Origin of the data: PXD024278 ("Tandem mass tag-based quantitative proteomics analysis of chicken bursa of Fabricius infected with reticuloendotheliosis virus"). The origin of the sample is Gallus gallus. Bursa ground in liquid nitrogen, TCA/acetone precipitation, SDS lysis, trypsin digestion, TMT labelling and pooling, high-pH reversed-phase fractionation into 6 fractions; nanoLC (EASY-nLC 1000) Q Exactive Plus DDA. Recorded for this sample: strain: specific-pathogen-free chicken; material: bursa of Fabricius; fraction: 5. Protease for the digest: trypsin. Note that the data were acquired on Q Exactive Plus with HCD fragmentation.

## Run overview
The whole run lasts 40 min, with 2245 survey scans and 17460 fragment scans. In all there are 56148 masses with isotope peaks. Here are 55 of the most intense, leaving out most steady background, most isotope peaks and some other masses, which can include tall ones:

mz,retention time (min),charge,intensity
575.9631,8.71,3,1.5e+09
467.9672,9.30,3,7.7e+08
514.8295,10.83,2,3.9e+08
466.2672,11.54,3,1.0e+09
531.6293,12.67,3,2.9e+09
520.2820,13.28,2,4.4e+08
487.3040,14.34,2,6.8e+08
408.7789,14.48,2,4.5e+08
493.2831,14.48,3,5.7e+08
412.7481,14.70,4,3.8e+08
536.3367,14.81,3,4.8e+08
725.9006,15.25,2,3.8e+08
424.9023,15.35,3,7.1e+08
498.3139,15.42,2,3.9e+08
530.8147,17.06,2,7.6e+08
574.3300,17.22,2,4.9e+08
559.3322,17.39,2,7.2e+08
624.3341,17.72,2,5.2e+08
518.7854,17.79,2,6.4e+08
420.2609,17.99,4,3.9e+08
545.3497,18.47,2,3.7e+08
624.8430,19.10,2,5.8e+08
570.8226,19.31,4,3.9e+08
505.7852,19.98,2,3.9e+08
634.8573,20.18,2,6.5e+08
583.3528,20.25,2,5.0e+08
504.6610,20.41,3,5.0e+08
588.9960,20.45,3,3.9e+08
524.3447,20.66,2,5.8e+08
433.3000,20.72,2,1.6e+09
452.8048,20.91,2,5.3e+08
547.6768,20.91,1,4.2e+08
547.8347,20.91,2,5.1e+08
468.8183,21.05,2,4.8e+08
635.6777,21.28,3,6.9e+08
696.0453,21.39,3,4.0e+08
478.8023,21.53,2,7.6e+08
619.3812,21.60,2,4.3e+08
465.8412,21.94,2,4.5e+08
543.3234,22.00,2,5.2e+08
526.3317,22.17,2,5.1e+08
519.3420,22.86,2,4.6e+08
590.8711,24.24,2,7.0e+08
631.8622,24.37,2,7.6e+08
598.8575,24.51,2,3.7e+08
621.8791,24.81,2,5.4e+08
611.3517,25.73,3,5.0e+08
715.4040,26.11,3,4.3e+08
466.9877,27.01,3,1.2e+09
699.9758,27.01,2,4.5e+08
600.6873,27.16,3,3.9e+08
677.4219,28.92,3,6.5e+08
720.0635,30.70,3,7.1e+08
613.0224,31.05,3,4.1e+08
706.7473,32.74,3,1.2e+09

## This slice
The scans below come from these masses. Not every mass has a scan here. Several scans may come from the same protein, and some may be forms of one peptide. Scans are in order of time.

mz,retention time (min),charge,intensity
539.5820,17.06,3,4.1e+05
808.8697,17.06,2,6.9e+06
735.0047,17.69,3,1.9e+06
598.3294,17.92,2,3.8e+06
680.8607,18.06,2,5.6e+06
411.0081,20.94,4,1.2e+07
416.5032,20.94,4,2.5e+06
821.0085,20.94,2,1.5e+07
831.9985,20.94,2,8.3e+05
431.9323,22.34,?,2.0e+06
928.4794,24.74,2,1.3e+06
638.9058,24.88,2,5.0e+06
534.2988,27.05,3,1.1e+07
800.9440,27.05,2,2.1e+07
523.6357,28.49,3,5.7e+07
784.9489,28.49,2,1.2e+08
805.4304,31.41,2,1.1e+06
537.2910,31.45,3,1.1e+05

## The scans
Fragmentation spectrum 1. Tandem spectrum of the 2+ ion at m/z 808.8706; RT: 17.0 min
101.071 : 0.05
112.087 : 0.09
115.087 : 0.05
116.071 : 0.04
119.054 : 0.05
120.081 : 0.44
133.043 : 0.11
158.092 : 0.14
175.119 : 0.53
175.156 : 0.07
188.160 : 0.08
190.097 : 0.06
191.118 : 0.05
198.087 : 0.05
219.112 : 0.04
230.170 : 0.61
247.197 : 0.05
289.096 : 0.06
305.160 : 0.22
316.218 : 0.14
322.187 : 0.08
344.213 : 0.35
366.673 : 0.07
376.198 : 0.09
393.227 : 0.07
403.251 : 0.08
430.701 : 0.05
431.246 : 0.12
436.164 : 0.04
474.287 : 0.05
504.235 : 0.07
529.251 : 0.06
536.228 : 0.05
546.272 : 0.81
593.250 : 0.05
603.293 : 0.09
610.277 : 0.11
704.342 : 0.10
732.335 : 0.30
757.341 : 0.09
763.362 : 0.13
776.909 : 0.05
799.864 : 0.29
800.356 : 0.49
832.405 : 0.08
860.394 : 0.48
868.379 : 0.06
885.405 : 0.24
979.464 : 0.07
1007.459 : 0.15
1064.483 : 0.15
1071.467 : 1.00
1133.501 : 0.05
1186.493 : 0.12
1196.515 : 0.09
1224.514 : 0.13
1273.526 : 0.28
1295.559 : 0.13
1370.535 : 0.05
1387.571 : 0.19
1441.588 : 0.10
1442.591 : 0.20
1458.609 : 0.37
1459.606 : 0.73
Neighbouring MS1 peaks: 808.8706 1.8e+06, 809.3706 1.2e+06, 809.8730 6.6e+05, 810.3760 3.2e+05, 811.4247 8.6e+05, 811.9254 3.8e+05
Peak annotations:
175.12  y1
322.19  y2
393.23  y3
610.28  y5
757.34  y6
885.41  y7
1071.47  y9
1186.49  y10
1273.53  y11
344.21  b1
431.25  b2
546.27  b3
603.29  b4
732.34  b5
860.39  b6
1007.46  b7
1064.48  b8
1224.51  b9
1295.56  b10
158.09  y1-NH3
305.16  y2-NH3
376.20  y3-NH3
593.25  y5-NH3
868.38  y7-NH3
316.22  a1
403.25  a2
704.34  a5
979.46  a7
1196.52  a9
799.86  parent-H2O(2+)
800.36  parent-NH3(2+)
191.12  internal AF-CO
219.11  internal AF
289.10  internal GC[Carbamidomethyl]A
436.16  internal FGC[Carbamidomethyl]A
101.07  Q immonium
112.09  R-NH3 immonium
120.08  F immonium
133.04  C(cam) immonium
230.17  whole tag
Match: [TMT6plex]-NSDGEQFGC[Carbamidomethyl]AFR
Probability: 0.99

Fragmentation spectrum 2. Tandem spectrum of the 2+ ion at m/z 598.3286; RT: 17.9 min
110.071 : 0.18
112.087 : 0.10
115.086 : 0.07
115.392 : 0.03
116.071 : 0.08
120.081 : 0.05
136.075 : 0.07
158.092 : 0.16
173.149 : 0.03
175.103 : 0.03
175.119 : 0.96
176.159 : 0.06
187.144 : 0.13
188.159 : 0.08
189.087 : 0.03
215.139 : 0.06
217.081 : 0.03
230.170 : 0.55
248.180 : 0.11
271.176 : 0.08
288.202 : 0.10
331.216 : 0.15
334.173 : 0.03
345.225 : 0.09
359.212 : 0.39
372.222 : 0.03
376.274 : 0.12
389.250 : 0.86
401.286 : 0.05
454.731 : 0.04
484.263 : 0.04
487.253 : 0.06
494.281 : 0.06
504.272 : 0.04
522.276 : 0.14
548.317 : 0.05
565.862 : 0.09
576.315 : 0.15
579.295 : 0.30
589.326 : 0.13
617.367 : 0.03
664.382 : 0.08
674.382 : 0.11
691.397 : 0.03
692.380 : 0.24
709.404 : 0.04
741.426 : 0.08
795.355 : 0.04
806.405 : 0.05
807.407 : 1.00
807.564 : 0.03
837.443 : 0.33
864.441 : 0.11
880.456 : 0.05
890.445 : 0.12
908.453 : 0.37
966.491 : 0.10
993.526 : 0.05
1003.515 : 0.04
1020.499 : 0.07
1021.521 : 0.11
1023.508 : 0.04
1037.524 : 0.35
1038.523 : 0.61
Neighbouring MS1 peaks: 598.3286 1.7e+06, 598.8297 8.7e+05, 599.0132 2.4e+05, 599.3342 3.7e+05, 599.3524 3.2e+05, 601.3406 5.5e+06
Peak annotations:
175.12  y1
288.20  y2
389.25  y3
504.27  y4
674.38  y6
837.44  y7
359.21  b1
522.28  b2
579.30  b3
692.38  b4
807.41  b5
908.45  b6
158.09  y1-NH3
271.18  y2-NH3
372.22  y3-NH3
487.25  y4-NH3
890.45  b6-H2O
331.22  a1
494.28  a2
664.38  a4
880.46  a6
589.33  parent-H2O(2+)
187.14  internal TI-CO
189.09  internal DT-CO
215.14  internal TI
217.08  internal DT
334.17  internal YGI
112.09  R-NH3 immonium
136.08  Y immonium
230.17  whole tag
Match: [TMT6plex]-EYGIDTIR
Probability: 0.99

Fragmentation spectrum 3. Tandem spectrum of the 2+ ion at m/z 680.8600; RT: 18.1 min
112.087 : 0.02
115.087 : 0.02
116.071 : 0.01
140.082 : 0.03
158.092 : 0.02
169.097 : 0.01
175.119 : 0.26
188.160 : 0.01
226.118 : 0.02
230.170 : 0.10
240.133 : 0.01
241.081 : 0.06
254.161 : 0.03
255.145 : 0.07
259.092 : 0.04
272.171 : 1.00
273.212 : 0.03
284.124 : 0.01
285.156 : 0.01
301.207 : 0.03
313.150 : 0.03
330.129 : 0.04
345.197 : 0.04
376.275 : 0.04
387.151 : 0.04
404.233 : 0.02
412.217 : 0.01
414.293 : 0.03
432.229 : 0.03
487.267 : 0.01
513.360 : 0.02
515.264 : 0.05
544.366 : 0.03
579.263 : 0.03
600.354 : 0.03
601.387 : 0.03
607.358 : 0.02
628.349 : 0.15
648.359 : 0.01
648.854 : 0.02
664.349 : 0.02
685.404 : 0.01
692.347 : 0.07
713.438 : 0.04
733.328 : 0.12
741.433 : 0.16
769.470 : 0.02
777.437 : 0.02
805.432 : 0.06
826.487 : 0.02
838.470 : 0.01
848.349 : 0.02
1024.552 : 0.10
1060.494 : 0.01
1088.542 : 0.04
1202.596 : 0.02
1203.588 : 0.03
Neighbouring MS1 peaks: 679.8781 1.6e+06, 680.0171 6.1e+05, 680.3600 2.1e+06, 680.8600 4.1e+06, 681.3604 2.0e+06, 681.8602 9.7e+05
Peak annotations:
175.12  y1
272.17  y2
345.20  b1
432.23  b2
579.26  b3
692.35  b4
805.43  b5
1088.54  b8
158.09  y1-NH3
254.16  y2-H2O
255.15  y2-NH3
515.26  b3-CH4SO
628.35  b4-CH4SO
741.43  b5-CH4SO
1024.55  b8-CH4SO
404.23  a2
664.35  a4
777.44  a5
648.36  parent-CH4SO(2+)
169.10  internal PA
284.12  internal PAD
112.09  R-NH3 immonium
230.17  whole tag
Match: [TMT6plex]-DSM[Oxidation]LIPADPR with an M+1 precursor
Probability: 0.99

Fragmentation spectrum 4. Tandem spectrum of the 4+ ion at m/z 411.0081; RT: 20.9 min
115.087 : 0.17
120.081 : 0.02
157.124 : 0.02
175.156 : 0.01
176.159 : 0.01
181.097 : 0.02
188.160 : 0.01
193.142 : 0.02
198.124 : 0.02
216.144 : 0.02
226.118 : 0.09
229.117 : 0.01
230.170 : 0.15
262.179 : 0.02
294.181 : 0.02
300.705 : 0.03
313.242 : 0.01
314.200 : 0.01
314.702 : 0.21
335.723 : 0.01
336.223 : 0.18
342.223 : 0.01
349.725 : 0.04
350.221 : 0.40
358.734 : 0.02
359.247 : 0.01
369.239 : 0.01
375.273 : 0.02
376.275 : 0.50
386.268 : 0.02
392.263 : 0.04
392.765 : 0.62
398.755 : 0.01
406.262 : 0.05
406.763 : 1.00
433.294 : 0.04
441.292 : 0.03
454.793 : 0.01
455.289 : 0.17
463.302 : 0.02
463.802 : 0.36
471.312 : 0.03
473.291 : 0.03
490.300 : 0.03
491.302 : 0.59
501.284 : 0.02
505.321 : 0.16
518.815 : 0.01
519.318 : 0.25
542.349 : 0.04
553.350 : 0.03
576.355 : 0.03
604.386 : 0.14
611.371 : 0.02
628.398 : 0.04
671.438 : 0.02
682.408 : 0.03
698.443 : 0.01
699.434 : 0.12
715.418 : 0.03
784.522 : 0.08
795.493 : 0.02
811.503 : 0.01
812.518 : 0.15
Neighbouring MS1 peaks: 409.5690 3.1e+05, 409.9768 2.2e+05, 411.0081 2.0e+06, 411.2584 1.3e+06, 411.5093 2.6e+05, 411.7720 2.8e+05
Peak annotations:
376.28  y1
491.30  y2
604.39  y3
386.27  b1
628.40  b3
314.70  b3(2+)
699.43  b4
350.22  b4(2+)
812.52  b5
406.76  b5(2+)
455.29  b6(2+)
519.32  b7(2+)
359.25  y1-NH3
473.29  y2-H2O
294.18  y3-NH3(2+)
715.42  y4-NH3
611.37  b3-NH3
682.41  b4-NH3
795.49  b5-NH3
671.44  a4
784.52  a5
198.12  internal PQ-CO
226.12  internal PQ
229.12  internal ID
230.17  whole tag
Match: [TMT6plex]-RIEAIPQIDK[TMT6plex]
Probability: 0.99

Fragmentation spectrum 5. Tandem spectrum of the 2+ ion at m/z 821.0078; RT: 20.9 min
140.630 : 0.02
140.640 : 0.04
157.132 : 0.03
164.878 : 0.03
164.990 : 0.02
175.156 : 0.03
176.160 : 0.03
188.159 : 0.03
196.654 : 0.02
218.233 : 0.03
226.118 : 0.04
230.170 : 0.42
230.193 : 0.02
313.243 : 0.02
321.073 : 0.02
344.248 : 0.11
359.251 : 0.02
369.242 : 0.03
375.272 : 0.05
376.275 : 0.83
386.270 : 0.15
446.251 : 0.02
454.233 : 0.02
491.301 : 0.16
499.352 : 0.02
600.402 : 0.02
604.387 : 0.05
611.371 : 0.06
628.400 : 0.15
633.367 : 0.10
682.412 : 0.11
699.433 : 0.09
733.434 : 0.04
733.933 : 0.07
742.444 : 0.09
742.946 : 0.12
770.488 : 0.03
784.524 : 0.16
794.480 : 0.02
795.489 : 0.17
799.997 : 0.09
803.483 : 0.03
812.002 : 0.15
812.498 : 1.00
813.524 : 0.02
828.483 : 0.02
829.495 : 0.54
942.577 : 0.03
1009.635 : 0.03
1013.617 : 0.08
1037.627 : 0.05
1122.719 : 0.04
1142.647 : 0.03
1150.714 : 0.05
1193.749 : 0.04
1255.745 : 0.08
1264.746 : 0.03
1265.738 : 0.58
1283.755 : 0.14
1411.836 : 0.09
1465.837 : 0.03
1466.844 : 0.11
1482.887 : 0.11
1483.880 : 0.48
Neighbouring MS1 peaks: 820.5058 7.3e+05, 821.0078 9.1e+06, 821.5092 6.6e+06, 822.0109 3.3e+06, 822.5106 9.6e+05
The same neutral mass as scan 4, at another charge and at about the same time. The peaks in common include that scan's b1, b3, b4, y1, y2 and y3.
Peak annotations:
376.28  y1
491.30  y2
604.39  y3
829.50  y5
942.58  y6
1013.62  y7
1142.65  y8
1255.75  y9
386.27  b1
499.35  b2
628.40  b3
699.43  b4
1037.63  b7
1150.71  b8
1265.74  b9
633.37  b9(2+)
359.25  y1-NH3
611.37  b3-NH3
682.41  b4-NH3
795.49  b5-NH3
600.40  a3
1009.64  a7
1122.72  a8
812.00  parent-H2O(2+)
812.50  parent-NH3(2+)
226.12  internal PQ
230.17  whole tag
Match: [TMT6plex]-RIEAIPQIDK[TMT6plex]
Probability: 0.99

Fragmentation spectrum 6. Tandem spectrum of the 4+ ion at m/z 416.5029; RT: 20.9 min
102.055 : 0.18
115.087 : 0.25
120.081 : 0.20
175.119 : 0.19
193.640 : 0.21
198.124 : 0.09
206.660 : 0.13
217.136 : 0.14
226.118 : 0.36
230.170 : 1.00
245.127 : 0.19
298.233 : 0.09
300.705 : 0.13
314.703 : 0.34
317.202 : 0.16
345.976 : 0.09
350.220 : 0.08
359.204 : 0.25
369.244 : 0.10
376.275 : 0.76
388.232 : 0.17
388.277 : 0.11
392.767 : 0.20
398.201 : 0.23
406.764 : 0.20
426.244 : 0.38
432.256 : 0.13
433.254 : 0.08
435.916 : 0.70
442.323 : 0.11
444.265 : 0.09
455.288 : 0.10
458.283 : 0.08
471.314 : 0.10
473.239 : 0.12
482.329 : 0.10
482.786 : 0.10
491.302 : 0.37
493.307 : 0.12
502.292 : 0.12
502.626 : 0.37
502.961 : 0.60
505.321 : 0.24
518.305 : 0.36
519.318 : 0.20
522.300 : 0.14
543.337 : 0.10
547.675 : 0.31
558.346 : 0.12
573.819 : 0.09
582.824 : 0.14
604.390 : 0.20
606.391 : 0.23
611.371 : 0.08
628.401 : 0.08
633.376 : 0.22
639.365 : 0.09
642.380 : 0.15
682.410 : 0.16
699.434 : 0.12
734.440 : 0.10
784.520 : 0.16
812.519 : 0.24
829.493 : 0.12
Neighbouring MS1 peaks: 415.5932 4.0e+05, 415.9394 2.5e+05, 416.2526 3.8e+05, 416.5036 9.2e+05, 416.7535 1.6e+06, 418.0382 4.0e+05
Against scan 4, the neutral mass is about 21.98 Da heavier. The peaks in common include that scan's b3(2+), b4, b4(2+), b5, b5(2+), b6(2+), b7(2+) and y1.
Peak annotations:
376.28  y1
426.24  y5(2+)
482.79  y6(2+)
518.31  y7(2+)
582.82  y8(2+)
639.37  y9(2+)
193.64  b1(2+)
628.40  b3
314.70  b3(2+)
699.43  b4
350.22  b4(2+)
812.52  b5
406.76  b5(2+)
455.29  b6(2+)
519.32  b7(2+)
573.82  y8-H2O(2+)
482.33  b2-NH3
611.37  b3-NH3
682.41  b4-NH3
784.52  a5
102.06  E immonium
230.17  whole tag
Match: [TMT6plex]-RIEAIPQIDK[TMT6plex] with a sodium ion in place of a proton (+21.982 Da) (unlocalised)
Probability: 0.90

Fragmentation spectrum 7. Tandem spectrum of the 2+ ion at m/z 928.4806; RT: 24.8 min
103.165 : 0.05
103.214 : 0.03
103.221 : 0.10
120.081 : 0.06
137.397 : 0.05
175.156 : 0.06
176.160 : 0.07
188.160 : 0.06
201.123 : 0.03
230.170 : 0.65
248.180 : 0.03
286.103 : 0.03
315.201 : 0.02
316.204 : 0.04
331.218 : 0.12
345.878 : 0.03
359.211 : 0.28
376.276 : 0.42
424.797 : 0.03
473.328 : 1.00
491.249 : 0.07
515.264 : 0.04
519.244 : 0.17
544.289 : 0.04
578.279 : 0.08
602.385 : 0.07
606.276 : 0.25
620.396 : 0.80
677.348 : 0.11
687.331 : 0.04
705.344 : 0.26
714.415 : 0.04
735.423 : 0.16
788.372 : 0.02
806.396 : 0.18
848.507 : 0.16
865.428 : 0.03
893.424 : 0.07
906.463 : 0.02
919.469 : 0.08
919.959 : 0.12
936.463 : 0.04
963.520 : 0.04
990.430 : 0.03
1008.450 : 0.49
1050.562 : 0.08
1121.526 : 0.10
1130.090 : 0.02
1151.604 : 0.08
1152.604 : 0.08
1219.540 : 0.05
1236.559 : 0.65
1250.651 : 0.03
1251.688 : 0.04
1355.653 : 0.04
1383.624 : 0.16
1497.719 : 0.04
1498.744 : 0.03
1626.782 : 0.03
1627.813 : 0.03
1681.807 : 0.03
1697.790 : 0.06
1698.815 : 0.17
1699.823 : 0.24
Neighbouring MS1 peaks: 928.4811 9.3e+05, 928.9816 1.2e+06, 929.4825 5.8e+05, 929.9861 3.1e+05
Peak annotations:
376.28  y1
473.33  y2
620.40  y3
735.42  y4
848.51  y5
1050.56  y7
1151.60  y8
359.21  b1
519.24  b2
606.28  b3
705.34  b4
806.40  b5
893.42  b6
1008.45  b7
1121.53  b8
1236.56  b9
1383.62  b10
602.39  y3-H2O
687.33  b4-H2O
788.37  b5-H2O
990.43  b7-H2O
331.22  a1
491.25  a2
578.28  a3
677.35  a4
865.43  a6
919.47  parent-H2O(2+)
919.96  parent-NH3(2+)
201.12  internal VT
120.08  F immonium
230.17  whole tag
1152.60  y8 13C
Match: [TMT6plex]-EC[Carbamidomethyl]SVTSDIDFPK[TMT6plex]
Probability: 0.99

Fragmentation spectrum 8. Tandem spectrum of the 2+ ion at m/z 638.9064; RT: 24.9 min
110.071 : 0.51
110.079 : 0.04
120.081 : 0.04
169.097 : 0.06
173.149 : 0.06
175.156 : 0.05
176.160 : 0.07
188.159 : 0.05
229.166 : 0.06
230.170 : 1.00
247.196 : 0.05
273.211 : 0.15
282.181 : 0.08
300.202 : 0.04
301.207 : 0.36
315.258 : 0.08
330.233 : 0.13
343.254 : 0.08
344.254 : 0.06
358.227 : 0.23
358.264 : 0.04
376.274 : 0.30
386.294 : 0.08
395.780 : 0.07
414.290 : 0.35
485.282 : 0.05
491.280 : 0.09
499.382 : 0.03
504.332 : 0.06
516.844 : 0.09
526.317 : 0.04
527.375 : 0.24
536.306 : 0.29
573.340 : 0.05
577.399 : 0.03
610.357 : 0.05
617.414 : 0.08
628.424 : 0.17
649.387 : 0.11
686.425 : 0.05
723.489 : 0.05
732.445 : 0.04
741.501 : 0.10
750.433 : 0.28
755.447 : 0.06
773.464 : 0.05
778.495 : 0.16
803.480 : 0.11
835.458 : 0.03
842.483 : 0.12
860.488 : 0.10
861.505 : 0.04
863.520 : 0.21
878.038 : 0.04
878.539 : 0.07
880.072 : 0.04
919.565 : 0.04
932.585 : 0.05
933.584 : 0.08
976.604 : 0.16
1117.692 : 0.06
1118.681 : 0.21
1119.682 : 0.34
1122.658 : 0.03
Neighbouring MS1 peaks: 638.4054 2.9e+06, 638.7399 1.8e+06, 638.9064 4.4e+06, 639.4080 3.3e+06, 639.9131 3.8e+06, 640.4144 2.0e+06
Peak annotations:
376.27  y1
536.31  y2
649.39  y3
750.43  y4
863.52  y5
976.60  y6
301.21  b1
414.29  b2
527.38  b3
628.42  b4
741.50  b5
358.26  y1-H2O
723.49  b5-H2O
273.21  a1
386.29  a2
499.38  a3
230.17  whole tag
Match: [TMT6plex]-AIITIC[Carbamidomethyl]K[TMT6plex]
Probability: 0.99

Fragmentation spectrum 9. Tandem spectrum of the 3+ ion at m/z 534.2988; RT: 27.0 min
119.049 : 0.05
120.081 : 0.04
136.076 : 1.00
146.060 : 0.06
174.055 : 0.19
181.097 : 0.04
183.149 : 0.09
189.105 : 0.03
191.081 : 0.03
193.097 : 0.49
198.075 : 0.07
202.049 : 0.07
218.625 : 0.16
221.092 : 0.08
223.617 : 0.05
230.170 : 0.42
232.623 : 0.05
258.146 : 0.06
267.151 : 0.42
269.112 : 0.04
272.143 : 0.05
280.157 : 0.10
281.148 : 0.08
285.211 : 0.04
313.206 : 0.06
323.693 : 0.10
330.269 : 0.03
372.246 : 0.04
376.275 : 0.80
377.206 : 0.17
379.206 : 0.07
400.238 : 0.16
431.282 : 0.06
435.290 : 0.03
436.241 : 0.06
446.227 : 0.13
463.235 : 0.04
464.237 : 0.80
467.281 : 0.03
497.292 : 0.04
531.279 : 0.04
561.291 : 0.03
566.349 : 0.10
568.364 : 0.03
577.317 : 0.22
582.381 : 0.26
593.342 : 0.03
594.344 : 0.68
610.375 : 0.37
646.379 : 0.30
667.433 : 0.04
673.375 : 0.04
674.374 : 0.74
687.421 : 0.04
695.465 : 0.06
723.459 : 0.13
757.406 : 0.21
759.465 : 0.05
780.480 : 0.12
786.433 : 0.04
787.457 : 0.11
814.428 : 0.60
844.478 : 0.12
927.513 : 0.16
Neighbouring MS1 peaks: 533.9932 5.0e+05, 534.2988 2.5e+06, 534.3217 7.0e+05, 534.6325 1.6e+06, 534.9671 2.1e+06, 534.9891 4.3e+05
Peak annotations:
376.28  y1
594.34  y2
757.41  y3
379.21  y3(2+)
814.43  y4
927.51  y5
377.21  b1
464.24  b2
561.29  b3
674.37  b4
787.46  b5
844.48  b6
577.32  y2-NH3
400.24  b2-CH4SO
446.23  b2-H2O
497.29  b3-CH4SO
610.38  b4-CH4SO
723.46  b5-CH4SO
780.48  b6-CH4SO
436.24  a2
646.38  a4
759.47  a5
193.10  internal GY-CO
221.09  internal GY
136.08  Y immonium
230.17  whole tag
Match: [TMT6plex]-M[Oxidation]SPILGYW[Dioxidation]K[TMT6plex]
Probability: 0.90

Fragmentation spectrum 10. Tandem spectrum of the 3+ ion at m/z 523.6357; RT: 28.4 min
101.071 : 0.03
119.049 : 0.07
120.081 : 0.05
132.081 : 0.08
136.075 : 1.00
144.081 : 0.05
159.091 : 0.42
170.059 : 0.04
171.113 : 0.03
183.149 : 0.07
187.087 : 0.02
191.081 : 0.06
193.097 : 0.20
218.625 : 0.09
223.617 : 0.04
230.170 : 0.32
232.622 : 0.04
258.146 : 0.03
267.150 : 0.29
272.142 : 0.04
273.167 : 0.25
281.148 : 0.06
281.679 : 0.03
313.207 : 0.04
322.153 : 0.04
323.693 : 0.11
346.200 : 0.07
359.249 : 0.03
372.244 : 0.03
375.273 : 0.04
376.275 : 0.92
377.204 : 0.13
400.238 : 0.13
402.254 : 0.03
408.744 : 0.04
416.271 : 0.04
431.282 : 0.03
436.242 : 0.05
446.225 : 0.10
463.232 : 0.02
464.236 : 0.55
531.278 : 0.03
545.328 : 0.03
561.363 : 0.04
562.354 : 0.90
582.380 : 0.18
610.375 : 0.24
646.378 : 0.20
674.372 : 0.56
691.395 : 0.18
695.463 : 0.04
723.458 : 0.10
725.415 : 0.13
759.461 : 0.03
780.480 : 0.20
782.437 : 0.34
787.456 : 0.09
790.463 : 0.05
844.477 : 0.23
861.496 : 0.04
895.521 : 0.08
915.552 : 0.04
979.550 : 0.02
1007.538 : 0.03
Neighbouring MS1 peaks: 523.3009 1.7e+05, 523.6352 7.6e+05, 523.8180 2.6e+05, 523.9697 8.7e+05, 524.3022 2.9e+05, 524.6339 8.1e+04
Relative to scan 9, this peptide measures about 31.99 Da lighter. Shared peaks include scan 9's b1, b2, b4, b5, b6 and y1. Shifted by that mass: scan 9's y2 to 562.35, y3 to 725.42, y4 to 782.44, y5 to 895.52.
Peak annotations:
376.28  y1
562.35  y2
281.68  y2(2+)
725.42  y3
782.44  y4
895.52  y5
377.20  b1
464.24  b2
674.37  b4
787.46  b5
844.48  b6
1007.54  b7
359.25  y1-NH3
545.33  y2-NH3
273.17  y2-NH3(2+)
400.24  b2-CH4SO
446.23  b2-H2O
610.38  b4-CH4SO
723.46  b5-CH4SO
780.48  b6-CH4SO
436.24  a2
646.38  a4
759.46  a5
979.55  a7
171.11  internal LG
136.08  Y immonium
159.09  W immonium
230.17  whole tag
Match: [TMT6plex]-M[Oxidation]SPILGYWK[TMT6plex]
Probability: 0.99

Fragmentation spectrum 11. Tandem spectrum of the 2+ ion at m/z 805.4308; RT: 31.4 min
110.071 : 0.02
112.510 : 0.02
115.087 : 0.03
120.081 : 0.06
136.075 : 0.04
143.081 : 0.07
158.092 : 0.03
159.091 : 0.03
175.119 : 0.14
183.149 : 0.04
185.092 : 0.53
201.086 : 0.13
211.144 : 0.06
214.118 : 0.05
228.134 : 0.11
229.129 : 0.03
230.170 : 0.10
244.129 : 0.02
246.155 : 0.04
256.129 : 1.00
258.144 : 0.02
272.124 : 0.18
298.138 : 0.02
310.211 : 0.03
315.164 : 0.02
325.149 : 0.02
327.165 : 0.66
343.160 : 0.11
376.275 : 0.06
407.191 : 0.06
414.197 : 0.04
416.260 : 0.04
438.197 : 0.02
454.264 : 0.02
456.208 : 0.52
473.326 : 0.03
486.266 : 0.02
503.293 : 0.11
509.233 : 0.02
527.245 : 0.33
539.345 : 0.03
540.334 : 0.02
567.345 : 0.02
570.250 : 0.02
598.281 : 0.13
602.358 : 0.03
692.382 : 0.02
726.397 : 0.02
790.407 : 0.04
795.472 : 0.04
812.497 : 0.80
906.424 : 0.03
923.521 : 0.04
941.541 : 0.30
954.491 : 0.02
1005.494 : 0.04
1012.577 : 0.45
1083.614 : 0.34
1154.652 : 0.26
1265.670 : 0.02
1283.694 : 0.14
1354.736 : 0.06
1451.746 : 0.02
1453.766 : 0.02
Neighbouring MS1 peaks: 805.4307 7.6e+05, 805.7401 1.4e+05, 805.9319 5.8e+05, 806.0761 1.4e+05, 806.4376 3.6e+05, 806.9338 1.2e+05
Peak annotations:
175.12  y1
246.16  y2
416.26  y4
503.29  y5
602.36  y6
812.50  y8
941.54  y9
1012.58  y10
1083.61  y11
1154.65  y12
1283.69  y13
1354.74  y14
185.09  b2
256.13  b3
327.17  b4
456.21  b5
527.25  b6
598.28  b7
158.09  y1-NH3
229.13  y2-NH3
486.27  y5-NH3
795.47  y8-NH3
923.52  y9-H2O
438.20  b5-H2O
509.23  b6-H2O
228.13  a3
115.09  internal AA-CO
143.08  internal AA
183.15  internal PL-CO
201.09  internal AE
211.14  internal PL
214.12  internal AAA
244.13  internal VSG
258.14  internal SGL
272.12  internal AAE
298.14  internal AEP
310.21  internal PLV
343.16  internal AAAE
454.26  internal PLVSG
567.35  internal PLVSGL
Match: [Acetyl]-AAAAEAAAEPLVSGLAR
Probability: 0.99

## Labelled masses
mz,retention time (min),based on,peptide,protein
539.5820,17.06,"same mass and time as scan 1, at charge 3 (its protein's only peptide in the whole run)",[TMT6plex]-NSDGEQFGC[Carbamidomethyl]AFR,NSUN2 (rests on one peptide)
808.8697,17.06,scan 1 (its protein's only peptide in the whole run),[TMT6plex]-NSDGEQFGC[Carbamidomethyl]AFR,NSUN2 (rests on one peptide)
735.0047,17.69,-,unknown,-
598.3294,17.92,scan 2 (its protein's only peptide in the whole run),[TMT6plex]-EYGIDTIR,LARS2 (rests on one peptide)
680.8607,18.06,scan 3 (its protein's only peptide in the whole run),[TMT6plex]-DSM[Oxidation]LIPADPR with an M+1 precursor,Junctional adhesion molecule A (A0A8V1AKK7) (rests on one peptide)
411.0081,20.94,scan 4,[TMT6plex]-RIEAIPQIDK[TMT6plex],Glutathione S-transferase class-mu 26 kDa isozyme (P08515)
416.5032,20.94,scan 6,[TMT6plex]-RIEAIPQIDK[TMT6plex] + a sodium ion in place of a proton (+21.982 Da) (site open),Glutathione S-transferase class-mu 26 kDa isozyme (P08515)
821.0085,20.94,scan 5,[TMT6plex]-RIEAIPQIDK[TMT6plex],Glutathione S-transferase class-mu 26 kDa isozyme (P08515)
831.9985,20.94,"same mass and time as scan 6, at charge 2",[TMT6plex]-RIEAIPQIDK[TMT6plex] with a sodium ion in place of a proton (+21.982 Da) (unlocalised),Glutathione S-transferase class-mu 26 kDa isozyme (P08515)
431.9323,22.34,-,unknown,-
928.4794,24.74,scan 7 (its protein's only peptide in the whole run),[TMT6plex]-EC[Carbamidomethyl]SVTSDIDFPK[TMT6plex],EZH2 (rests on one peptide)
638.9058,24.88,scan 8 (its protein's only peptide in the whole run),[TMT6plex]-AIITIC[Carbamidomethyl]K[TMT6plex],MRPS5 (rests on one peptide)
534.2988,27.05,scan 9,[TMT6plex]-M[Oxidation]SPILGYW[Dioxidation]K[TMT6plex],Glutathione S-transferase class-mu 26 kDa isozyme (P08515)
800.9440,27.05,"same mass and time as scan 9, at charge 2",[TMT6plex]-M[Oxidation]SPILGYW[Dioxidation]K[TMT6plex],Glutathione S-transferase class-mu 26 kDa isozyme (P08515)
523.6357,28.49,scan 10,[TMT6plex]-M[Oxidation]SPILGYWK[TMT6plex],Glutathione S-transferase class-mu 26 kDa isozyme (P08515)
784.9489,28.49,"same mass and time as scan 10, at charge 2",[TMT6plex]-M[Oxidation]SPILGYWK[TMT6plex],Glutathione S-transferase class-mu 26 kDa isozyme (P08515)
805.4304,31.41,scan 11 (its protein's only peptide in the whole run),[Acetyl]-AAAAEAAAEPLVSGLAR,STK11IP (rests on one peptide)
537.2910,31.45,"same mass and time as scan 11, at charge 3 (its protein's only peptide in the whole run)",[Acetyl]-AAAAEAAAEPLVSGLAR,STK11IP (rests on one peptide)

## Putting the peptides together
- Scans 4, 5, 6, 9 and 10: 2 peptides of Glutathione S-transferase class-mu 26 kDa isozyme (P08515, Schistosoma japonicum). These scans cover residues 1-9 and 182-191 of its 218 residues.